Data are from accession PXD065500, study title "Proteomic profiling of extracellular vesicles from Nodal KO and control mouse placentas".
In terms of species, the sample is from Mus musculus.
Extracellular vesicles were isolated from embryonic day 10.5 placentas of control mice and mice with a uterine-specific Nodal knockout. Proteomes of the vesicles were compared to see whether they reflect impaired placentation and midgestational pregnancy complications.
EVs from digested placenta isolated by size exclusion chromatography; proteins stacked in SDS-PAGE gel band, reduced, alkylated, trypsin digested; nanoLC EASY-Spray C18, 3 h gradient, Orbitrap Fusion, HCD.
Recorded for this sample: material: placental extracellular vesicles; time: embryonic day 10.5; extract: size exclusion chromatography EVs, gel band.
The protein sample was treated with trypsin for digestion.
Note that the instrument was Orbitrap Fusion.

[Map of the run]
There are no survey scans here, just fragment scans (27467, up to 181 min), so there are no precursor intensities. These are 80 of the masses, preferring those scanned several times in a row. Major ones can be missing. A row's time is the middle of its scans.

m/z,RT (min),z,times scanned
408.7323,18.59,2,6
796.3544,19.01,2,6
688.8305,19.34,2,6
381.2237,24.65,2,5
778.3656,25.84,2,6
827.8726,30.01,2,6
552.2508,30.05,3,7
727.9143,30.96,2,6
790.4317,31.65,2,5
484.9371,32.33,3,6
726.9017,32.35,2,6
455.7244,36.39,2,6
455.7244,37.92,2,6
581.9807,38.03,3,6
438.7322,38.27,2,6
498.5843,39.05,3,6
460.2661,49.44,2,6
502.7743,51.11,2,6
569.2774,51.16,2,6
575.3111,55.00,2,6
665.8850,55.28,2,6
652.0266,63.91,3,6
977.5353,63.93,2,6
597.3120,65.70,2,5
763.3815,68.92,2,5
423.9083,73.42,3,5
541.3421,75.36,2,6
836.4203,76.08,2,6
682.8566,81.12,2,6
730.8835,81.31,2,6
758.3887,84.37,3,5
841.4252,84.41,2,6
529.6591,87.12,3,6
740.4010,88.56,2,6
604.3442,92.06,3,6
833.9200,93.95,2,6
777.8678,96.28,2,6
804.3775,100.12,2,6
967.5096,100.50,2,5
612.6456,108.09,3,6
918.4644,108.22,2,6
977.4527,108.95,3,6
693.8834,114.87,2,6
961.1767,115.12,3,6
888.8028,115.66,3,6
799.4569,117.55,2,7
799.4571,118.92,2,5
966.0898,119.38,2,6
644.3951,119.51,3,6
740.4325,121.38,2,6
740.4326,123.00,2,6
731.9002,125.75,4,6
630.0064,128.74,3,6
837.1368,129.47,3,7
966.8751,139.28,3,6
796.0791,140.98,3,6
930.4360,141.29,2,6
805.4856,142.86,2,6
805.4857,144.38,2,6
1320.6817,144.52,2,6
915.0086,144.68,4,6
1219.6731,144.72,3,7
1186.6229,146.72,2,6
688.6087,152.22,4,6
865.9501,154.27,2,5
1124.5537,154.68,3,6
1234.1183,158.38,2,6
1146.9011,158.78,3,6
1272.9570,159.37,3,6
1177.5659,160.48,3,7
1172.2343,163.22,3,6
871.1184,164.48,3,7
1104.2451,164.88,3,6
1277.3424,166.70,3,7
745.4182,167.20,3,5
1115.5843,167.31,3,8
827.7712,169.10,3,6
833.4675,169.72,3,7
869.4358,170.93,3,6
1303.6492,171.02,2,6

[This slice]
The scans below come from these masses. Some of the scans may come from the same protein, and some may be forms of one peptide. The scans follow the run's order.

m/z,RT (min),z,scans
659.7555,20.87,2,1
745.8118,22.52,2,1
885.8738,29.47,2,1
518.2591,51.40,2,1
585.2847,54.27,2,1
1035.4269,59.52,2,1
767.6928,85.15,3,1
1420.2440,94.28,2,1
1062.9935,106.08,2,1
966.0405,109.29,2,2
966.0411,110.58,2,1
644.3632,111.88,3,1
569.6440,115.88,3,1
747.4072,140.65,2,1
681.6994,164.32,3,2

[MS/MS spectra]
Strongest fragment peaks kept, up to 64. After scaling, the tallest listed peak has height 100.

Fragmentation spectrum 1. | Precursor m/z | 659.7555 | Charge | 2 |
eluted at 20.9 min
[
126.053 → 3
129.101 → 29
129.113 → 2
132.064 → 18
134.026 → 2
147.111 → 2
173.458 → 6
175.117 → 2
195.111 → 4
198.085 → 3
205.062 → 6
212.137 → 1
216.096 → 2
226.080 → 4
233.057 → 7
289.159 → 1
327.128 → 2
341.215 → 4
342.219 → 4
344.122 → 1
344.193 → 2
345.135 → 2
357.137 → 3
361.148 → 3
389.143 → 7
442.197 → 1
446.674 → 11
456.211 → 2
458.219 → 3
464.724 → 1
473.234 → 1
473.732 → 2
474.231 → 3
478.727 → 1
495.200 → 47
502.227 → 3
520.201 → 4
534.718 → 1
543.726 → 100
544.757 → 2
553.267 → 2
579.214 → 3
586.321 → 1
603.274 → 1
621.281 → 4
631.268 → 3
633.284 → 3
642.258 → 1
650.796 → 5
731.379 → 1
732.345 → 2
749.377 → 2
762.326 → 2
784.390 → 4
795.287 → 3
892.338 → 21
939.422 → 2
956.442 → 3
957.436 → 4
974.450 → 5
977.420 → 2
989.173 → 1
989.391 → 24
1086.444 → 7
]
Match: C[+58.0055]APPPTDC[+58.0055]EGGR
Match confidence: 90%
Protein: Serine protease HTRA1 (Htra1, Q9R118)
Fragment annotation:
[
126.053 → 3 <?>
129.101 → 29 <?>
129.113 → 2 <immonium R>
132.064 → 18 <?>
134.026 → 2 <a1+>
147.111 → 2 <?>
173.458 → 6 <?>
175.117 → 2 <y1+>
195.111 → 4 <int. PP>
198.085 → 3 <?>
205.062 → 6 <a2+>
212.137 → 1 <?>
216.096 → 2 <?>
226.080 → 4 <?>
233.057 → 7 <b2+>
289.159 → 1 <y3+>
327.128 → 2 <?>
341.215 → 4 <?>
342.219 → 4 <?>
344.122 → 1 <?>
344.193 → 2 <?>
345.135 → 2 <?>
357.137 → 3 <?>
361.148 → 3 <?>
389.143 → 7 <y7-H2O++>
442.197 → 1 <?>
446.674 → 11 <y8++>
456.211 → 2 <?>
458.219 → 3 <?>
464.724 → 1 <?>
473.234 → 1 <?>
473.732 → 2 <?>
474.231 → 3 <?>
478.727 → 1 <?>
495.200 → 47 <y9++>
502.227 → 3 <?>
520.201 → 4 <?>
534.718 → 1 <y10-H2O++>
543.726 → 100 <y10++>
544.757 → 2 <?>
553.267 → 2 <?>
579.214 → 3 <y5+>
586.321 → 1 <?>
603.274 → 1 <?>
621.281 → 4 <?>
631.268 → 3 <?>
633.284 → 3 <?>
642.258 → 1 <?>
650.796 → 5 <?>
731.379 → 1 <?>
732.345 → 2 <?>
749.377 → 2 <?>
762.326 → 2 <?>
784.390 → 4 <?>
795.287 → 3 <y7+>
892.338 → 21 <y8+>
939.422 → 2 <?>
956.442 → 3 <?>
957.436 → 4 <?>
974.450 → 5 <?>
977.420 → 2 <?>
989.173 → 1 <?>
989.391 → 24 <y9+>
1086.444 → 7 <y10+>
]

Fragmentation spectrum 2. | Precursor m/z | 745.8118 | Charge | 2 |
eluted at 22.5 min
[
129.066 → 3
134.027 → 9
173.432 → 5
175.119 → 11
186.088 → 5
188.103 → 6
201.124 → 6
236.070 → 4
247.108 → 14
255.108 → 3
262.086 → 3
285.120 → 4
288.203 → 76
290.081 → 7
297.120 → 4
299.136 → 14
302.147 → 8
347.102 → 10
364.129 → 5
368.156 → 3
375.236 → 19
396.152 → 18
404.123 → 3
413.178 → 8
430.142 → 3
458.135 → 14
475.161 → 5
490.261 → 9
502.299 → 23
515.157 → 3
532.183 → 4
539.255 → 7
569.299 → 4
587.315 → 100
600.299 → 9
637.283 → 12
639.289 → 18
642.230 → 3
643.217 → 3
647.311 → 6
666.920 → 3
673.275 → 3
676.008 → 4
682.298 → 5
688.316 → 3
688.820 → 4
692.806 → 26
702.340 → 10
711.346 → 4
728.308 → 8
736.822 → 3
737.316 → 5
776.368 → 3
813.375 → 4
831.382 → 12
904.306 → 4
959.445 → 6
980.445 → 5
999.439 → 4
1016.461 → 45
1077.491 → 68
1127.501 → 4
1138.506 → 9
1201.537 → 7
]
Match: GAC[+58.0055]GQGQEDPN[+0.9840]SLR
Match confidence: 90%
Protein: Serine protease HTRA1 (Htra1, Q9R118)
Fragment annotation:
[
129.066 → 3 <b2+>
134.027 → 9 <?>
173.432 → 5 <?>
175.119 → 11 <y1+>
186.088 → 5 <int. GQ>
188.103 → 6 <?>
201.124 → 6 <int. SL>
236.070 → 4 <?>
247.108 → 14 <?>
255.108 → 3 <?>
262.086 → 3 <a3+>
285.120 → 4 <?>
288.203 → 76 <y2+>
290.081 → 7 <b3+>
297.120 → 4 <?>
299.136 → 14 <?>
302.147 → 8 <?>
347.102 → 10 <b4+>
364.129 → 5 <?>
368.156 → 3 <?>
375.236 → 19 <y3+>
396.152 → 18 <?>
404.123 → 3 <int. C[+58.0055]GQG>
413.178 → 8 <?>
430.142 → 3 <?>
458.135 → 14 <b5-NH3+>
475.161 → 5 <b5+>
490.261 → 9 <y4+>
502.299 → 23 <?>
515.157 → 3 <b6-NH3+>
532.183 → 4 <b6+>
539.255 → 7 <?>
569.299 → 4 <y5-H2O+>
587.315 → 100 <y5+>
600.299 → 9 <?>
637.283 → 12 <?>
639.289 → 18 <?>
642.230 → 3 <b7-H2O+>
643.217 → 3 <b7-NH3+>
647.311 → 6 <?>
666.920 → 3 <?>
673.275 → 3 <y12-NH3++>
676.008 → 4 <?>
682.298 → 5 <?>
688.316 → 3 <?>
688.820 → 4 <?>
692.806 → 26 <?>
702.340 → 10 <y6+>
711.346 → 4 <?>
728.308 → 8 <?>
736.822 → 3 <?>
737.316 → 5 <?>
776.368 → 3 <?>
813.375 → 4 <y7-H2O+>
831.382 → 12 <y7+>
904.306 → 4 <b9+>
959.445 → 6 <y8+>
980.445 → 5 <?>
999.439 → 4 <y9-NH3+>
1016.461 → 45 <y9+>
1077.491 → 68 <?>
1127.501 → 4 <y10-NH3+>
1138.506 → 9 <?>
1201.537 → 7 <y11+>
]

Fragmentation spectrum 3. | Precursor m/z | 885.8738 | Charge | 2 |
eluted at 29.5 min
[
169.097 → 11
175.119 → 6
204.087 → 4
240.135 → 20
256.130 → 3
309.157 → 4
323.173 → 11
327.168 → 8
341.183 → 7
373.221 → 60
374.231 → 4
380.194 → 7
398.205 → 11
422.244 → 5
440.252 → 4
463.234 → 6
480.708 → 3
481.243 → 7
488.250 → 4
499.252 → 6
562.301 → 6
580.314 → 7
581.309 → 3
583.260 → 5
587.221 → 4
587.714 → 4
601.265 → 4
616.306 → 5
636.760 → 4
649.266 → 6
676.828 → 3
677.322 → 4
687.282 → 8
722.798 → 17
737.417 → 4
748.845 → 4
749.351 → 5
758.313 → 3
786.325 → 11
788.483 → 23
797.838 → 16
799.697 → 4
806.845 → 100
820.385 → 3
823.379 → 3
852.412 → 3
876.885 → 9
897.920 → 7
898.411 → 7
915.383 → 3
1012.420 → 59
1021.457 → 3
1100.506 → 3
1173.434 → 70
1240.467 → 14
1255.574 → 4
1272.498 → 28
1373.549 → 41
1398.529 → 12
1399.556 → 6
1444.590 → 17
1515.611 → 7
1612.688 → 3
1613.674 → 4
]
Match: SAPAATVC[+58.0055]PEHC[+58.0055]DPTR
Match confidence: 90%
Protein: Serine protease HTRA1 (Htra1, Q9R118)
Fragment annotation:
[
169.097 → 11 <int. AP>
175.119 → 6 <y1+>
204.087 → 4 <?>
240.135 → 20 <int. APA>
256.130 → 3 <b3+>
309.157 → 4 <b4-H2O+>
323.173 → 11 <?>
327.168 → 8 <b4+>
341.183 → 7 <int. PAAT>
373.221 → 60 <y3+>
374.231 → 4 <y3+ isotope>
380.194 → 7 <b5-H2O+>
398.205 → 11 <b5+>
422.244 → 5 <?>
440.252 → 4 <int. PAATV>
463.234 → 6 <?>
480.708 → 3 <?>
481.243 → 7 <b6-H2O+>
488.250 → 4 <y4+>
499.252 → 6 <b6+>
562.301 → 6 <?>
580.314 → 7 <b7-H2O+>
581.309 → 3 <b7-H2O+ isotope>
583.260 → 5 <?>
587.221 → 4 <y9++>
587.714 → 4 <y9++ isotope>
601.265 → 4 <int. PAATVC[+58.0055]>
616.306 → 5 <?>
636.760 → 4 <y10++>
649.266 → 6 <y5+>
676.828 → 3 <?>
677.322 → 4 <?>
687.282 → 8 <y11++>
722.798 → 17 <y12++>
737.417 → 4 <?>
748.845 → 4 <?>
749.351 → 5 <?>
758.313 → 3 <y13++>
786.325 → 11 <y6+>
788.483 → 23 <?>
797.838 → 16 <y14-H2O++>
799.697 → 4 <?>
806.845 → 100 <y14++>
820.385 → 3 <?>
823.379 → 3 <?>
852.412 → 3 <?>
876.885 → 9 <precursor-H2O++>
897.920 → 7 <?>
898.411 → 7 <?>
915.383 → 3 <?>
1012.420 → 59 <y8+>
1021.457 → 3 <?>
1100.506 → 3 <?>
1173.434 → 70 <y9+>
1240.467 → 14 <?>
1255.574 → 4 <?>
1272.498 → 28 <y10+>
1373.549 → 41 <y11+>
1398.529 → 12 <b13+>
1399.556 → 6 <?>
1444.590 → 17 <y12+>
1515.611 → 7 <y13+>
1612.688 → 3 <y14+>
1613.674 → 4 <y14+ isotope>
]

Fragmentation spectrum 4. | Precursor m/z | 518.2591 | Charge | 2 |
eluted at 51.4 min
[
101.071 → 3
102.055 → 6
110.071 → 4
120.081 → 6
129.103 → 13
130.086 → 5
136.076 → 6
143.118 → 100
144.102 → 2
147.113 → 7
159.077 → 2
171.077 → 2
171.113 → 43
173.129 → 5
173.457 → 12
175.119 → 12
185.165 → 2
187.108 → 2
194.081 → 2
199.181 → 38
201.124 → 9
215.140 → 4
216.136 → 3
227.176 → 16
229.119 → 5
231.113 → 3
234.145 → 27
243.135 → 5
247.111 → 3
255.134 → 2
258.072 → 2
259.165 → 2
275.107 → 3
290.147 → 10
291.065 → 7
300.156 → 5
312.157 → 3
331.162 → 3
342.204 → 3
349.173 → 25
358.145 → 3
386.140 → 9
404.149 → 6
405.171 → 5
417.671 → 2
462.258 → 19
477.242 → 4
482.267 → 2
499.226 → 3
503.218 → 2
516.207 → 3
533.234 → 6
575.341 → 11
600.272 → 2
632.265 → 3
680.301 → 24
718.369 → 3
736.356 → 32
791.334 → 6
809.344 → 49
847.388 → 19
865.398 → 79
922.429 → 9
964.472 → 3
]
Match: LLEFQN(deam)DR
Match confidence: 95%
Protein: Ferritin light chain 1 (Ftl1, P29391)
Fragment annotation:
[
101.071 → 3 <immonium Q>
102.055 → 6 <immonium E>
110.071 → 4 <?>
120.081 → 6 <immonium F>
129.103 → 13 <?>
130.086 → 5 <?>
136.076 → 6 <?>
143.118 → 100 <?>
144.102 → 2 <?>
147.113 → 7 <?>
159.077 → 2 <?>
171.077 → 2 <?>
171.113 → 43 <?>
173.129 → 5 <?>
173.457 → 12 <?>
175.119 → 12 <y1+>
185.165 → 2 <?>
187.108 → 2 <?>
194.081 → 2 <?>
199.181 → 38 <a2+>
201.124 → 9 <?>
215.140 → 4 <?>
216.136 → 3 <?>
227.176 → 16 <b2+>
229.119 → 5 <?>
231.113 → 3 <?>
234.145 → 27 <?>
243.135 → 5 <?>
247.111 → 3 <?>
255.134 → 2 <?>
258.072 → 2 <?>
259.165 → 2 <?>
275.107 → 3 <?>
290.147 → 10 <y2+>
291.065 → 7 <?>
300.156 → 5 <?>
312.157 → 3 <?>
331.162 → 3 <?>
342.204 → 3 <?>
349.173 → 25 <?>
358.145 → 3 <?>
386.140 → 9 <?>
404.149 → 6 <?>
405.171 → 5 <y3+>
417.671 → 2 <?>
462.258 → 19 <?>
477.242 → 4 <?>
482.267 → 2 <?>
499.226 → 3 <?>
503.218 → 2 <?>
516.207 → 3 <y4-NH3+>
533.234 → 6 <y4+>
575.341 → 11 <?>
600.272 → 2 <?>
632.265 → 3 <?>
680.301 → 24 <y5+>
718.369 → 3 <?>
736.356 → 32 <?>
791.334 → 6 <y6-H2O+>
809.344 → 49 <y6+>
847.388 → 19 <?>
865.398 → 79 <?>
922.429 → 9 <y7+>
964.472 → 3 <?>
]

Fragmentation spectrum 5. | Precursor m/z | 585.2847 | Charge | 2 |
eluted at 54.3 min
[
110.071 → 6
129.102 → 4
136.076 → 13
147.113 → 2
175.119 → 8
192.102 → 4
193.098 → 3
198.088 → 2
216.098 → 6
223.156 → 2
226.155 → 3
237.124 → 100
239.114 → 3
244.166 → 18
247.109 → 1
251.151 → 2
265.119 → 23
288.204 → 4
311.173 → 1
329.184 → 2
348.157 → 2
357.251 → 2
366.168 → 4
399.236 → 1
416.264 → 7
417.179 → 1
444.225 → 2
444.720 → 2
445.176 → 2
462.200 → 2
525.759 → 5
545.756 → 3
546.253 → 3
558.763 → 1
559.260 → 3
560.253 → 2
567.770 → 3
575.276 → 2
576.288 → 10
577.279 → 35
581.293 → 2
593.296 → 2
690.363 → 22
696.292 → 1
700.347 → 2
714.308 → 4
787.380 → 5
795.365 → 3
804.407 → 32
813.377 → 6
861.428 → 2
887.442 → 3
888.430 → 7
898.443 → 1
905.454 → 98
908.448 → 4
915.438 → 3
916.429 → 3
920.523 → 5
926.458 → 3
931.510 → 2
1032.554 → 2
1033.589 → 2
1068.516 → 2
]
Match: TYTNLC[+58.0055]QLR
Match confidence: 90%
Protein: Serine protease HTRA1 (Htra1, Q9R118)
Fragment annotation:
[
110.071 → 6 <?>
129.102 → 4 <?>
136.076 → 13 <immonium Y>
147.113 → 2 <?>
175.119 → 8 <y1+>
192.102 → 4 <?>
193.098 → 3 <?>
198.088 → 2 <int. TN-H2O>
216.098 → 6 <int. TN>
223.156 → 2 <?>
226.155 → 3 <?>
237.124 → 100 <a2+>
239.114 → 3 <?>
244.166 → 18 <?>
247.109 → 1 <b2-H2O+>
251.151 → 2 <?>
265.119 → 23 <b2+>
288.204 → 4 <y2+>
311.173 → 1 <int. TNL-H2O>
329.184 → 2 <int. TNL>
348.157 → 2 <b3-H2O+>
357.251 → 2 <?>
366.168 → 4 <b3+>
399.236 → 1 <y3-NH3+>
416.264 → 7 <y3+>
417.179 → 1 <?>
444.225 → 2 <y7-H2O++>
444.720 → 2 <y7-NH3++>
445.176 → 2 <?>
462.200 → 2 <b4-H2O+>
525.759 → 5 <y8-H2O++>
545.756 → 3 <?>
546.253 → 3 <?>
558.763 → 1 <?>
559.260 → 3 <y4-H2O+>
560.253 → 2 <y4-NH3+>
567.770 → 3 <?>
575.276 → 2 <?>
576.288 → 10 <?>
577.279 → 35 <y4+>
581.293 → 2 <?>
593.296 → 2 <b5+>
690.363 → 22 <y5+>
696.292 → 1 <?>
700.347 → 2 <?>
714.308 → 4 <?>
787.380 → 5 <y6-NH3+>
795.365 → 3 <?>
804.407 → 32 <y6+>
813.377 → 6 <?>
861.428 → 2 <?>
887.442 → 3 <y7-H2O+>
888.430 → 7 <y7-NH3+>
898.443 → 1 <?>
905.454 → 98 <y7+>
908.448 → 4 <?>
915.438 → 3 <?>
916.429 → 3 <?>
920.523 → 5 <?>
926.458 → 3 <?>
931.510 → 2 <?>
1032.554 → 2 <?>
1033.589 → 2 <?>
1068.516 → 2 <y8+>
]
Looks chimeric with: HTMSWAVIPK (2+, m/z 585.31): 147.113 -> y1+, 239.114 -> b2+, 244.166 -> y2+, 357.251 -> y3+, 714.308 -> b6+, 813.377 -> b7+, 926.458 -> b8+, 931.510 -> y8+, 1032.554 -> y9+

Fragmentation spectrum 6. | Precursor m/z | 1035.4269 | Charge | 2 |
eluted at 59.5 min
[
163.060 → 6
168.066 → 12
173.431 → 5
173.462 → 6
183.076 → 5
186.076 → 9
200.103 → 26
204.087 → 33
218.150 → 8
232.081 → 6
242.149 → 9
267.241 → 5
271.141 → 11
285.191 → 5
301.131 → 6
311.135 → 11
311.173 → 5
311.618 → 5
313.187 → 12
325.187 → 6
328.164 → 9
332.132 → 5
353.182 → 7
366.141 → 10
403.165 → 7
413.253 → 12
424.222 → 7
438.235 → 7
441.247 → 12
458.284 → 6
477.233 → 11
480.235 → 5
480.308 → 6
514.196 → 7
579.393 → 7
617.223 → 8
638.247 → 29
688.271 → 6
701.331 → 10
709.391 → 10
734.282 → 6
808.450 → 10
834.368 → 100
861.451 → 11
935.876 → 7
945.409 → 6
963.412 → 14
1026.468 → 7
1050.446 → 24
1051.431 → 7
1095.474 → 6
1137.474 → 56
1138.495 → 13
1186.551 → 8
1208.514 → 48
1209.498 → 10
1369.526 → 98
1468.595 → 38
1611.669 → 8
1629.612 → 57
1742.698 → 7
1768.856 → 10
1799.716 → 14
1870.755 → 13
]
Match: AQAGLC[+58.0055]VC[+58.0055]ASSEPVC[+58.0055]GSDAK
Match confidence: 90%
Protein: Serine protease HTRA1 (Htra1, Q9R118)
Fragment annotation:
[
163.060 → 6 <?>
168.066 → 12 <?>
173.431 → 5 <?>
173.462 → 6 <?>
183.076 → 5 <b2-NH3+>
186.076 → 9 <?>
200.103 → 26 <b2+>
204.087 → 33 <?>
218.150 → 8 <y2+>
232.081 → 6 <?>
242.149 → 9 <int. AGL>
267.241 → 5 <?>
271.141 → 11 <b3+>
285.191 → 5 <?>
301.131 → 6 <?>
311.135 → 11 <b4-NH3+>
311.173 → 5 <?>
311.618 → 5 <?>
313.187 → 12 <?>
325.187 → 6 <?>
328.164 → 9 <b4+>
332.132 → 5 <int. GLC[+58.0055]>
353.182 → 7 <?>
366.141 → 10 <?>
403.165 → 7 <int. AGLC[+58.0055]>
413.253 → 12 <a5+>
424.222 → 7 <b5-NH3+>
438.235 → 7 <?>
441.247 → 12 <b5+>
458.284 → 6 <?>
477.233 → 11 <y5+>
480.235 → 5 <?>
480.308 → 6 <?>
514.196 → 7 <?>
579.393 → 7 <?>
617.223 → 8 <int. PVC[+58.0055]GSD>
638.247 → 29 <y6+>
688.271 → 6 <?>
701.331 → 10 <b7+>
709.391 → 10 <?>
734.282 → 6 <?>
808.450 → 10 <?>
834.368 → 100 <y8+>
861.451 → 11 <?>
935.876 → 7 <y18++>
945.409 → 6 <y9-H2O+>
963.412 → 14 <y9+>
1026.468 → 7 <?>
1050.446 → 24 <y10+>
1051.431 → 7 <?>
1095.474 → 6 <?>
1137.474 → 56 <y11+>
1138.495 → 13 <y11+ isotope>
1186.551 → 8 <?>
1208.514 → 48 <y12+>
1209.498 → 10 <y12+ isotope>
1369.526 → 98 <y13+>
1468.595 → 38 <y14+>
1611.669 → 8 <?>
1629.612 → 57 <y15+>
1742.698 → 7 <y16+>
1768.856 → 10 <?>
1799.716 → 14 <y17+>
1870.755 → 13 <y18+>
]

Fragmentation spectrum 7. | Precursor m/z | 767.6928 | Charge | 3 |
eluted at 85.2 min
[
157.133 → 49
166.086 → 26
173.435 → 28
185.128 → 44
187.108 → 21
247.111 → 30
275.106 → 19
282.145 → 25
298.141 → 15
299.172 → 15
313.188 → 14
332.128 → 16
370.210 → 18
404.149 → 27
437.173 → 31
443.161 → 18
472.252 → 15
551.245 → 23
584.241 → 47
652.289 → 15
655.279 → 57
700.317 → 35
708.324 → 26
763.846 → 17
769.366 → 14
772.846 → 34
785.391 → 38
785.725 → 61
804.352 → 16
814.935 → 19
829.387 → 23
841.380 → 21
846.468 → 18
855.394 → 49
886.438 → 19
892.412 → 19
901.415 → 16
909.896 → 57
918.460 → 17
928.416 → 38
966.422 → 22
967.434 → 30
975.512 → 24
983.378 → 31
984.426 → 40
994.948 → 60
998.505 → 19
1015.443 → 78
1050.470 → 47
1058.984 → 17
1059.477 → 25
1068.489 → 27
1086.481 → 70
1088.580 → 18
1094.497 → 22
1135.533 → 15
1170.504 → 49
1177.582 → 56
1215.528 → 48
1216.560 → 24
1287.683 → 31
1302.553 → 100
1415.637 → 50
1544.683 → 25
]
Match: LAQGIC[+58.0055]LELSEASSC[+58.0055]EEFKK
Match confidence: 90%
Protein: Hematopoietic progenitor cell antigen CD34 (Cd34, Q64314)
Fragment annotation:
[
157.133 → 49 <a2+>
166.086 → 26 <?>
173.435 → 28 <?>
185.128 → 44 <b2+>
187.108 → 21 <?>
247.111 → 30 <int. IC[+58.0055]-CO>
275.106 → 19 <int. IC[+58.0055]>
282.145 → 25 <?>
298.141 → 15 <?>
299.172 → 15 <int. QGI>
313.188 → 14 <b3+>
332.128 → 16 <int. GIC[+58.0055]>
370.210 → 18 <b4+>
404.149 → 27 <int. C[+58.0055]LE>
437.173 → 31 <?>
443.161 → 18 <?>
472.252 → 15 <?>
551.245 → 23 <?>
584.241 → 47 <?>
652.289 → 15 <?>
655.279 → 57 <?>
700.317 → 35 <?>
708.324 → 26 <y12++>
763.846 → 17 <y13-H2O++>
769.366 → 14 <?>
772.846 → 34 <y13++>
785.391 → 38 <?>
785.725 → 61 <?>
804.352 → 16 <?>
814.935 → 19 <?>
829.387 → 23 <y14++>
841.380 → 21 <y6+>
846.468 → 18 <?>
855.394 → 49 <?>
886.438 → 19 <b8+>
892.412 → 19 <?>
901.415 → 16 <?>
909.896 → 57 <y15++>
918.460 → 17 <?>
928.416 → 38 <y7+>
966.422 → 22 <?>
967.434 → 30 <?>
975.512 → 24 <?>
983.378 → 31 <?>
984.426 → 40 <?>
994.948 → 60 <y17++>
998.505 → 19 <?>
1015.443 → 78 <y8+>
1050.470 → 47 <y18-NH3++>
1058.984 → 17 <y18++>
1059.477 → 25 <y18++ isotope>
1068.489 → 27 <?>
1086.481 → 70 <y9+>
1088.580 → 18 <?>
1094.497 → 22 <y19++>
1135.533 → 15 <?>
1170.504 → 49 <?>
1177.582 → 56 <?>
1215.528 → 48 <y10+>
1216.560 → 24 <?>
1287.683 → 31 <?>
1302.553 → 100 <y11+>
1415.637 → 50 <y12+>
1544.683 → 25 <y13+>
]

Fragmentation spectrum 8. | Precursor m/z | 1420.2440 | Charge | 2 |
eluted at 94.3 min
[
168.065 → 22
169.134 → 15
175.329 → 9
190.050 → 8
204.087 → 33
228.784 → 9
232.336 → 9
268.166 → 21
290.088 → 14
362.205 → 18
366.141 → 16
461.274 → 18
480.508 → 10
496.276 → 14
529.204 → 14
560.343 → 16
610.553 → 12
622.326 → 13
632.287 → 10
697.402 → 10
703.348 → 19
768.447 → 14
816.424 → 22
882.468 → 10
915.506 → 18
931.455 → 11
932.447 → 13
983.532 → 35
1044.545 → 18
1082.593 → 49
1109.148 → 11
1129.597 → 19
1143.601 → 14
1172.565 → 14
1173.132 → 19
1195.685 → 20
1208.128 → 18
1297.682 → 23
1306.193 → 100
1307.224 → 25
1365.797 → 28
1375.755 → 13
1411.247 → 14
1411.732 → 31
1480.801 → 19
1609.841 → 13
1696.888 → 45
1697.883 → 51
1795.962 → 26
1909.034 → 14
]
Match: EVPVASGSGFIVSEDGLIVTNAHVVTNK
Match confidence: 99%
Protein: Serine protease HTRA1 (Htra1, Q9R118)
Fragment annotation:
[
168.065 → 22 <?>
169.134 → 15 <?>
175.329 → 9 <?>
190.050 → 8 <?>
204.087 → 33 <?>
228.784 → 9 <?>
232.336 → 9 <?>
268.166 → 21 <int. PVA>
290.088 → 14 <?>
362.205 → 18 <y3+>
366.141 → 16 <?>
461.274 → 18 <y4+>
480.508 → 10 <?>
496.276 → 14 <b5+>
529.204 → 14 <?>
560.343 → 16 <y5+>
610.553 → 12 <?>
622.326 → 13 <b7-H2O+>
632.287 → 10 <?>
697.402 → 10 <y6+>
703.348 → 19 <?>
768.447 → 14 <y7+>
816.424 → 22 <?>
882.468 → 10 <y8+>
915.506 → 18 <?>
931.455 → 11 <b10+>
932.447 → 13 <b10+ isotope>
983.532 → 35 <y9+>
1044.545 → 18 <b11+>
1082.593 → 49 <y10+>
1109.148 → 11 <?>
1129.597 → 19 <?>
1143.601 → 14 <b12+>
1172.565 → 14 <?>
1173.132 → 19 <?>
1195.685 → 20 <y11+>
1208.128 → 18 <y24++>
1297.682 → 23 <y26-NH3++>
1306.193 → 100 <y26++>
1307.224 → 25 <?>
1365.797 → 28 <y13+>
1375.755 → 13 <?>
1411.247 → 14 <precursor-H2O++>
1411.732 → 31 <precursor-NH3++>
1480.801 → 19 <y14+>
1609.841 → 13 <y15+>
1696.888 → 45 <y16+>
1697.883 → 51 <y16+ isotope>
1795.962 → 26 <y17+>
1909.034 → 14 <y18+>
]

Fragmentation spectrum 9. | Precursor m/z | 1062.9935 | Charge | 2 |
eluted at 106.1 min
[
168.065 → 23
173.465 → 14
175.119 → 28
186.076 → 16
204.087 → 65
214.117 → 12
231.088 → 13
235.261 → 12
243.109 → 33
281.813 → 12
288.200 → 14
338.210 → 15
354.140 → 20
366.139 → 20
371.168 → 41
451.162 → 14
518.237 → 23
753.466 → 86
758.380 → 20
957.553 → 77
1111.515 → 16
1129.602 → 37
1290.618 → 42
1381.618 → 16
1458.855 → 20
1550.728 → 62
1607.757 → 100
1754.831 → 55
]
Match: NQQFGPYC[+58.0055]GDGFPGPLTIR
Match confidence: 90%
Protein: Complement C1s-1 subcomponent (C1s2, Q8CFG8)
Fragment annotation:
[
168.065 → 23 <?>
173.465 → 14 <?>
175.119 → 28 <y1+>
186.076 → 16 <?>
204.087 → 65 <?>
214.117 → 12 <?>
231.088 → 13 <?>
235.261 → 12 <?>
243.109 → 33 <b2+>
281.813 → 12 <?>
288.200 → 14 <y2+>
338.210 → 15 <?>
354.140 → 20 <b3-NH3+>
366.139 → 20 <?>
371.168 → 41 <b3+>
451.162 → 14 <?>
518.237 → 23 <b4+>
753.466 → 86 <y7+>
758.380 → 20 <?>
957.553 → 77 <y9+>
1111.515 → 16 <?>
1129.602 → 37 <y11+>
1290.618 → 42 <y12+>
1381.618 → 16 <?>
1458.855 → 20 <?>
1550.728 → 62 <y14+>
1607.757 → 100 <y15+>
1754.831 → 55 <y16+>
]

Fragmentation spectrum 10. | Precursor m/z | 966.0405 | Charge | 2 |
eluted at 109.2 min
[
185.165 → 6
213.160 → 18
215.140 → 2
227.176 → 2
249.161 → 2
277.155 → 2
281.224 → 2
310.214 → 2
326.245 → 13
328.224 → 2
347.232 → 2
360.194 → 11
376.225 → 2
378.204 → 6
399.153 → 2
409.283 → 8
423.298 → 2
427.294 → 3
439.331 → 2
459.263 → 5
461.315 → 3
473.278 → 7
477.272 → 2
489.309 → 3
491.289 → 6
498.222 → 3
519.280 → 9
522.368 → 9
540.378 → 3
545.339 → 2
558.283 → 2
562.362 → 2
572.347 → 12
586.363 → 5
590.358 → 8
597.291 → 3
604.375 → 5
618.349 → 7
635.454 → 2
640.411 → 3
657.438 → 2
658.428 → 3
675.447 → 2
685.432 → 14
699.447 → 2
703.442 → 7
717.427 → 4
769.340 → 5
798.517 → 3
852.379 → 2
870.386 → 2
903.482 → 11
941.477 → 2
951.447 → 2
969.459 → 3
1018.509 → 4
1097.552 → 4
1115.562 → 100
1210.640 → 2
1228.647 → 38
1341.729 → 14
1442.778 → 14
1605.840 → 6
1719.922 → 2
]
Match: LVLYTILPNGEVVGDTVK with an M+1 precursor
Match confidence: 90%
Protein: Alpha-2-macroglobulin-P (A2m, Q6GQT1)
Fragment annotation:
[
185.165 → 6 <a2+>
213.160 → 18 <b2+>
215.140 → 2 <?>
227.176 → 2 <?>
249.161 → 2 <?>
277.155 → 2 <?>
281.224 → 2 <?>
310.214 → 2 <int. TIL-H2O>
326.245 → 13 <b3+>
328.224 → 2 <int. TIL>
347.232 → 2 <y3+>
360.194 → 11 <int. LYT-H2O>
376.225 → 2 <int. VLY>
378.204 → 6 <int. LYT>
399.153 → 2 <?>
409.283 → 8 <?>
423.298 → 2 <?>
427.294 → 3 <?>
439.331 → 2 <?>
459.263 → 5 <?>
461.315 → 3 <a4+>
473.278 → 7 <?>
477.272 → 2 <int. VLYT>
489.309 → 3 <b4+>
491.289 → 6 <int. LYTI>
498.222 → 3 <?>
519.280 → 9 <y5+>
522.368 → 9 <?>
540.378 → 3 <?>
545.339 → 2 <?>
558.283 → 2 <?>
562.362 → 2 <a5+>
572.347 → 12 <b5-H2O+>
586.363 → 5 <?>
590.358 → 8 <b5+>
597.291 → 3 <?>
604.375 → 5 <?>
618.349 → 7 <y6+>
635.454 → 2 <?>
640.411 → 3 <?>
657.438 → 2 <?>
658.428 → 3 <?>
675.447 → 2 <a6+>
685.432 → 14 <b6-H2O+>
699.447 → 2 <?>
703.442 → 7 <b6+>
717.427 → 4 <?>
769.340 → 5 <?>
798.517 → 3 <b7-H2O+>
852.379 → 2 <?>
870.386 → 2 <?>
903.482 → 11 <y9+>
941.477 → 2 <?>
951.447 → 2 <?>
969.459 → 3 <?>
1018.509 → 4 <?>
1097.552 → 4 <y11-NH3+>
1115.562 → 100 <?>
1210.640 → 2 <y12-NH3+>
1228.647 → 38 <?>
1341.729 → 14 <?>
1442.778 → 14 <?>
1605.840 → 6 <?>
1719.922 → 2 <?>
]

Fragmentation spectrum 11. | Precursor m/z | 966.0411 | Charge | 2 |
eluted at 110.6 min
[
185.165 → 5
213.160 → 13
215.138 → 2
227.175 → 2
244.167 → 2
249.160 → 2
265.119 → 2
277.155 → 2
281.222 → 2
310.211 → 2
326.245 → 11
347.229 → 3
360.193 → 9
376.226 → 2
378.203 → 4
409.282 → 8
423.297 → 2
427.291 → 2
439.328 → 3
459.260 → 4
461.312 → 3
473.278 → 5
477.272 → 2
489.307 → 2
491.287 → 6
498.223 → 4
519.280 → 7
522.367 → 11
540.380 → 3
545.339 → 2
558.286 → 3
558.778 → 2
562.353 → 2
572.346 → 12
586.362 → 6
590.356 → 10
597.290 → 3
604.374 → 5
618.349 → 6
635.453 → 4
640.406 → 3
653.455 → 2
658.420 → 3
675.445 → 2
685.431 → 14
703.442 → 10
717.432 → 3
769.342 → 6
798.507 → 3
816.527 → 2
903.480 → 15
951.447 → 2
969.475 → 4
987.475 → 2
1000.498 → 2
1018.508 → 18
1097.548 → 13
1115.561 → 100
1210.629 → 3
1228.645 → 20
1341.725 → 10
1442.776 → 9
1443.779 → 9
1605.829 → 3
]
Match: LVLYTILPNGEVVGDTVK with an M+1 precursor
Match confidence: 90%
Protein: Alpha-2-macroglobulin-P (A2m, Q6GQT1)
Fragment annotation:
[
185.165 → 5 <a2+>
213.160 → 13 <b2+>
215.138 → 2 <?>
227.175 → 2 <?>
244.167 → 2 <?>
249.160 → 2 <?>
265.119 → 2 <?>
277.155 → 2 <?>
281.222 → 2 <?>
310.211 → 2 <?>
326.245 → 11 <b3+>
347.229 → 3 <y3+>
360.193 → 9 <int. LYT-H2O>
376.226 → 2 <int. VLY>
378.203 → 4 <int. LYT>
409.282 → 8 <?>
423.297 → 2 <?>
427.291 → 2 <?>
439.328 → 3 <?>
459.260 → 4 <?>
461.312 → 3 <a4+>
473.278 → 5 <?>
477.272 → 2 <int. VLYT>
489.307 → 2 <b4+>
491.287 → 6 <int. LYTI>
498.223 → 4 <?>
519.280 → 7 <y5+>
522.367 → 11 <?>
540.380 → 3 <?>
545.339 → 2 <?>
558.286 → 3 <?>
558.778 → 2 <?>
562.353 → 2 <a5+>
572.346 → 12 <b5-H2O+>
586.362 → 6 <?>
590.356 → 10 <b5+>
597.290 → 3 <?>
604.374 → 5 <?>
618.349 → 6 <y6+>
635.453 → 4 <?>
640.406 → 3 <?>
653.455 → 2 <?>
658.420 → 3 <?>
675.445 → 2 <a6+>
685.431 → 14 <b6-H2O+>
703.442 → 10 <b6+>
717.432 → 3 <?>
769.342 → 6 <?>
798.507 → 3 <b7-H2O+>
816.527 → 2 <b7+>
903.480 → 15 <y9+>
951.447 → 2 <?>
969.475 → 4 <?>
987.475 → 2 <?>
1000.498 → 2 <y10-NH3+>
1018.508 → 18 <?>
1097.548 → 13 <y11-NH3+>
1115.561 → 100 <?>
1210.629 → 3 <y12-NH3+>
1228.645 → 20 <?>
1341.725 → 10 <?>
1442.776 → 9 <?>
1443.779 → 9 <?>
1605.829 → 3 <?>
]

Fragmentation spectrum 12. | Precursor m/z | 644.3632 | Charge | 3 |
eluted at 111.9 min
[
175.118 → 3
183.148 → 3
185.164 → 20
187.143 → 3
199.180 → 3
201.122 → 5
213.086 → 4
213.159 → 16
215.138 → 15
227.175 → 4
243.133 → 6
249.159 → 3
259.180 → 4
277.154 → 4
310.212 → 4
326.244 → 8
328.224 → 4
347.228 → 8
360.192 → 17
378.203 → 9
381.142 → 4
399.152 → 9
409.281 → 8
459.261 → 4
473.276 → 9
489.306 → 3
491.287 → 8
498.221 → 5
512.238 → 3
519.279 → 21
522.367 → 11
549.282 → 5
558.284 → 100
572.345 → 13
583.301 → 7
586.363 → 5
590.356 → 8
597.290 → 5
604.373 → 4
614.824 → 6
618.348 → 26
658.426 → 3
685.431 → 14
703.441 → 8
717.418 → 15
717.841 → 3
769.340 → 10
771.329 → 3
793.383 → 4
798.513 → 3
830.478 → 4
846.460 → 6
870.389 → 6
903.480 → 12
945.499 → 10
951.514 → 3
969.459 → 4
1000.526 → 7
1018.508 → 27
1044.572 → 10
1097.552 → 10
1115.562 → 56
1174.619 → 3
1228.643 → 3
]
Match: LVLYTILPNGEVVGDTVK with an M+1 precursor
Match confidence: 90%
Protein: Alpha-2-macroglobulin-P (A2m, Q6GQT1)
Fragment annotation:
[
175.118 → 3 <?>
183.148 → 3 <?>
185.164 → 20 <a2+>
187.143 → 3 <?>
199.180 → 3 <?>
201.122 → 5 <?>
213.086 → 4 <?>
213.159 → 16 <b2+>
215.138 → 15 <?>
227.175 → 4 <?>
243.133 → 6 <?>
249.159 → 3 <?>
259.180 → 4 <?>
277.154 → 4 <?>
310.212 → 4 <int. TIL-H2O>
326.244 → 8 <b3+>
328.224 → 4 <int. TIL>
347.228 → 8 <y3+>
360.192 → 17 <int. LYT-H2O>
378.203 → 9 <int. LYT>
381.142 → 4 <?>
399.152 → 9 <?>
409.281 → 8 <?>
459.261 → 4 <?>
473.276 → 9 <?>
489.306 → 3 <b4+>
491.287 → 8 <int. LYTI>
498.221 → 5 <?>
512.238 → 3 <?>
519.279 → 21 <y5+>
522.367 → 11 <?>
549.282 → 5 <y11-NH3++>
558.284 → 100 <?>
572.345 → 13 <b5-H2O+>
583.301 → 7 <?>
586.363 → 5 <?>
590.356 → 8 <b5+>
597.290 → 5 <?>
604.373 → 4 <?>
614.824 → 6 <?>
618.348 → 26 <y6+>
658.426 → 3 <?>
685.431 → 14 <b6-H2O+>
703.441 → 8 <b6+>
717.418 → 15 <y7+>
717.841 → 3 <?>
769.340 → 10 <?>
771.329 → 3 <?>
793.383 → 4 <?>
798.513 → 3 <b7-H2O+>
830.478 → 4 <?>
846.460 → 6 <y8+>
870.389 → 6 <?>
903.480 → 12 <y9+>
945.499 → 10 <?>
951.514 → 3 <?>
969.459 → 4 <?>
1000.526 → 7 <?>
1018.508 → 27 <?>
1044.572 → 10 <?>
1097.552 → 10 <y11-NH3+>
1115.562 → 56 <?>
1174.619 → 3 <?>
1228.643 → 3 <?>
]

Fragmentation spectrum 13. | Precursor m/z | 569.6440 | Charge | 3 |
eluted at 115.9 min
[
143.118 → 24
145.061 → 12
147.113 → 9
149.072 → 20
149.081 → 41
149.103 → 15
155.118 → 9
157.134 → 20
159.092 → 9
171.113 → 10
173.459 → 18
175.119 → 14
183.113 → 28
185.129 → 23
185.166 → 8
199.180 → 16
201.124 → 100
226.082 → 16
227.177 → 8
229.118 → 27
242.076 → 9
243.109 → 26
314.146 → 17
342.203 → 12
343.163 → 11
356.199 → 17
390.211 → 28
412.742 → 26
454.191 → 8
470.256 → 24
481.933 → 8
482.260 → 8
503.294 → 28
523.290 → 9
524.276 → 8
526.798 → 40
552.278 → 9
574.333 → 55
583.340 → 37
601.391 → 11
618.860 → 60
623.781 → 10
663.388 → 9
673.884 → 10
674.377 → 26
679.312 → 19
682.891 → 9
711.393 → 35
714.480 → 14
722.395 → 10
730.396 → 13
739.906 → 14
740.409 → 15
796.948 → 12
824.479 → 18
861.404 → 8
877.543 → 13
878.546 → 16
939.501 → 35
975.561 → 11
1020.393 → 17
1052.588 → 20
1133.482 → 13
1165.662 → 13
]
Match: N(deam)LNQALLDLHALGSAR
Match confidence: 80%
Also possible: NLN(deam)QALLDLHALGSAR, probability 15%
The fragments leave the site open.
Protein: Ferritin light chain 1 (Ftl1, P29391)
Fragment annotation, taking the likeliest candidate:
[
143.118 → 24 <int. LG-CO>
145.061 → 12 <int. GS>
147.113 → 9 <?>
149.072 → 20 <?>
149.081 → 41 <?>
149.103 → 15 <?>
155.118 → 9 <?>
157.134 → 20 <int. AL-CO>
159.092 → 9 <?>
171.113 → 10 <int. LG>
173.459 → 18 <?>
175.119 → 14 <y1+>
183.113 → 28 <?>
185.129 → 23 <int. AL>
185.166 → 8 <?>
199.180 → 16 <int. LL-CO>
201.124 → 100 <a2+>
226.082 → 16 <?>
227.177 → 8 <int. LL>
229.118 → 27 <b2+>
242.076 → 9 <?>
243.109 → 26 <int. NQ>
314.146 → 17 <int. NQA>
342.203 → 12 <int. LLD>
343.163 → 11 <b3+>
356.199 → 17 <y7++>
390.211 → 28 <y4+>
412.742 → 26 <y8++>
454.191 → 8 <b4-NH3+>
470.256 → 24 <y9++>
481.933 → 8 <?>
482.260 → 8 <?>
503.294 → 28 <y5+>
523.290 → 9 <?>
524.276 → 8 <?>
526.798 → 40 <y10++>
552.278 → 9 <?>
574.333 → 55 <y6+>
583.340 → 37 <y11++>
601.391 → 11 <?>
618.860 → 60 <y12++>
623.781 → 10 <?>
663.388 → 9 <?>
673.884 → 10 <y13-H2O++>
674.377 → 26 <y13-NH3++>
679.312 → 19 <?>
682.891 → 9 <y13++>
711.393 → 35 <y7+>
714.480 → 14 <?>
722.395 → 10 <?>
730.396 → 13 <?>
739.906 → 14 <y14++>
740.409 → 15 <y14++ isotope>
796.948 → 12 <?>
824.479 → 18 <y8+>
861.404 → 8 <?>
877.543 → 13 <?>
878.546 → 16 <?>
939.501 → 35 <y9+>
975.561 → 11 <?>
1020.393 → 17 <?>
1052.588 → 20 <y10+>
1133.482 → 13 <?>
1165.662 → 13 <?>
]

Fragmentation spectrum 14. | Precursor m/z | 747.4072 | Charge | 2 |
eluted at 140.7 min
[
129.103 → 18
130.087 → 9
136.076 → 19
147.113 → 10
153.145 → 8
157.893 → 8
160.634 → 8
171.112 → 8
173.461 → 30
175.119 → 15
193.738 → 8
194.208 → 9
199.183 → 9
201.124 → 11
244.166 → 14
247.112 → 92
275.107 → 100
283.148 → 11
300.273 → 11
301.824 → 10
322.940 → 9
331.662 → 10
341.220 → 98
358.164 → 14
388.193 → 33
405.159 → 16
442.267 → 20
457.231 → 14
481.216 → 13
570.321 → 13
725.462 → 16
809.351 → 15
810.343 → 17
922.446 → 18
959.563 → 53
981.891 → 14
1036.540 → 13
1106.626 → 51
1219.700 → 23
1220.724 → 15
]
Match: C[+58.0055]LLFSFLAVTPPK
Match confidence: 90%
Protein: Plasma kallikrein (Klkb1, P26262)
Fragment annotation:
[
129.103 → 18 <y1-H2O+>
130.087 → 9 <y1-NH3+>
136.076 → 19 <?>
147.113 → 10 <y1+>
153.145 → 8 <?>
157.893 → 8 <?>
160.634 → 8 <?>
171.112 → 8 <int. AV>
173.461 → 30 <?>
175.119 → 15 <?>
193.738 → 8 <?>
194.208 → 9 <?>
199.183 → 9 <?>
201.124 → 11 <int. VT>
244.166 → 14 <y2+>
247.112 → 92 <a2+>
275.107 → 100 <b2+>
283.148 → 11 <?>
300.273 → 11 <?>
301.824 → 10 <?>
322.940 → 9 <?>
331.662 → 10 <?>
341.220 → 98 <y3+>
358.164 → 14 <?>
388.193 → 33 <b3+>
405.159 → 16 <?>
442.267 → 20 <y4+>
457.231 → 14 <?>
481.216 → 13 <?>
570.321 → 13 <?>
725.462 → 16 <y7+>
809.351 → 15 <?>
810.343 → 17 <?>
922.446 → 18 <?>
959.563 → 53 <y9+>
981.891 → 14 <?>
1036.540 → 13 <?>
1106.626 → 51 <y10+>
1219.700 → 23 <y11+>
1220.724 → 15 <y11+ isotope>
]

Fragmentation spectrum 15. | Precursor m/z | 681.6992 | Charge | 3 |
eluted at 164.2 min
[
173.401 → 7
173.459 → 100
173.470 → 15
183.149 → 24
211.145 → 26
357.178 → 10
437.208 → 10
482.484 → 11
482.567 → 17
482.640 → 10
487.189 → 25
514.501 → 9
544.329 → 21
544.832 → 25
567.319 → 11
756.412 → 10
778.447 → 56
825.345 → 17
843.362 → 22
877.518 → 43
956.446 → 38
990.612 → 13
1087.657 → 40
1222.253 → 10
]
Match: QLDPLC[+58.0055]DIPLVGFINSLK
Match confidence: 90%
Protein: U3 small nucleolar RNA-interacting protein 2 (Rrp9, Q91WM3)
Fragment annotation:
[
173.401 → 7 <?>
173.459 → 100 <?>
173.470 → 15 <?>
183.149 → 24 <int. PL-CO>
211.145 → 26 <int. PL>
357.178 → 10 <b3+>
437.208 → 10 <b4-NH3+>
482.484 → 11 <?>
482.567 → 17 <?>
482.640 → 10 <?>
487.189 → 25 <int. DPLC[+58.0055]>
514.501 → 9 <?>
544.329 → 21 <y10++>
544.832 → 25 <y10++ isotope>
567.319 → 11 <b5+>
756.412 → 10 <?>
778.447 → 56 <y7+>
825.345 → 17 <b7-H2O+>
843.362 → 22 <b7+>
877.518 → 43 <y8+>
956.446 → 38 <b8+>
990.612 → 13 <y9+>
1087.657 → 40 <y10+>
1222.253 → 10 <?>
]

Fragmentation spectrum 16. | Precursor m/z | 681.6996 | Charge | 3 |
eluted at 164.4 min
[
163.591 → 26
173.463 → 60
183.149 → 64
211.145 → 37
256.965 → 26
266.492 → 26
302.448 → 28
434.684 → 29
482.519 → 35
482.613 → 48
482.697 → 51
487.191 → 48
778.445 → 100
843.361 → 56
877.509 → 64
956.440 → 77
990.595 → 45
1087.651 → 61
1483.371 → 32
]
The same precursor as scan 15 and at about the same time. The peaks in common include scan 15's b7+, b8+, y7+, y8+, y9+ and y10+.
Match: QLDPLC[+58.0055]DIPLVGFINSLK
Match confidence: 90%
Protein: U3 small nucleolar RNA-interacting protein 2 (Rrp9, Q91WM3)
Fragment annotation:
[
163.591 → 26 <?>
173.463 → 60 <?>
183.149 → 64 <int. PL-CO>
211.145 → 37 <int. PL>
256.965 → 26 <?>
266.492 → 26 <?>
302.448 → 28 <?>
434.684 → 29 <?>
482.519 → 35 <?>
482.613 → 48 <?>
482.697 → 51 <?>
487.191 → 48 <int. DPLC[+58.0055]>
778.445 → 100 <y7+>
843.361 → 56 <b7+>
877.509 → 64 <y8+>
956.440 → 77 <b8+>
990.595 → 45 <y9+>
1087.651 → 61 <y10+>
1483.371 → 32 <?>
]

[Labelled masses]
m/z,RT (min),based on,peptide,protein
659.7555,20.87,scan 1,C[+58.0055]APPPTDC[+58.0055]EGGR,Htra1
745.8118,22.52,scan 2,GAC[+58.0055]GQGQEDPN[+0.9840]SLR,Htra1
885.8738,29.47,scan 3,SAPAATVC[+58.0055]PEHC[+58.0055]DPTR,Htra1
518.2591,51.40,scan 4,LLEFQN(deam)DR,Ftl1
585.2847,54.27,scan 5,TYTNLC[+58.0055]QLR,Htra1
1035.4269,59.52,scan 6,AQAGLC[+58.0055]VC[+58.0055]ASSEPVC[+58.0055]GSDAK,Htra1
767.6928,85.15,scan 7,LAQGIC[+58.0055]LELSEASSC[+58.0055]EEFKK,Cd34
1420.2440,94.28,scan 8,EVPVASGSGFIVSEDGLIVTNAHVVTNK,Htra1
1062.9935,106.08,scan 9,NQQFGPYC[+58.0055]GDGFPGPLTIR,C1s2
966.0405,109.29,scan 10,LVLYTILPNGEVVGDTVK with an M+1 precursor,A2m
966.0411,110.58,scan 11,LVLYTILPNGEVVGDTVK with an M+1 precursor,A2m
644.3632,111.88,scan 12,LVLYTILPNGEVVGDTVK with an M+1 precursor,A2m
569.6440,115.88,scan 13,N(deam)LNQALLDLHALGSAR (site uncertain),Ftl1
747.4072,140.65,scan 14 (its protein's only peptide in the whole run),C[+58.0055]LLFSFLAVTPPK,Klkb1 (rests on one peptide)
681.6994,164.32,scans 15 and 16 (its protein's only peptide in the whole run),QLDPLC[+58.0055]DIPLVGFINSLK,Rrp9 (rests on one peptide)

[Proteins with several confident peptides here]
- Scans 1, 2, 3, 5, 6 and 8: 6 peptides of Serine protease HTRA1 (Htra1, Q9R118). These scans cover residues 30-57, 105-133, 153-166 and 198-225 of its 480 residues.
- Scans 4 and 13: 2 peptides of Ferritin light chain 1 (Ftl1, P29391). These scans cover residues 66-73 and 106-121 of its 183 residues.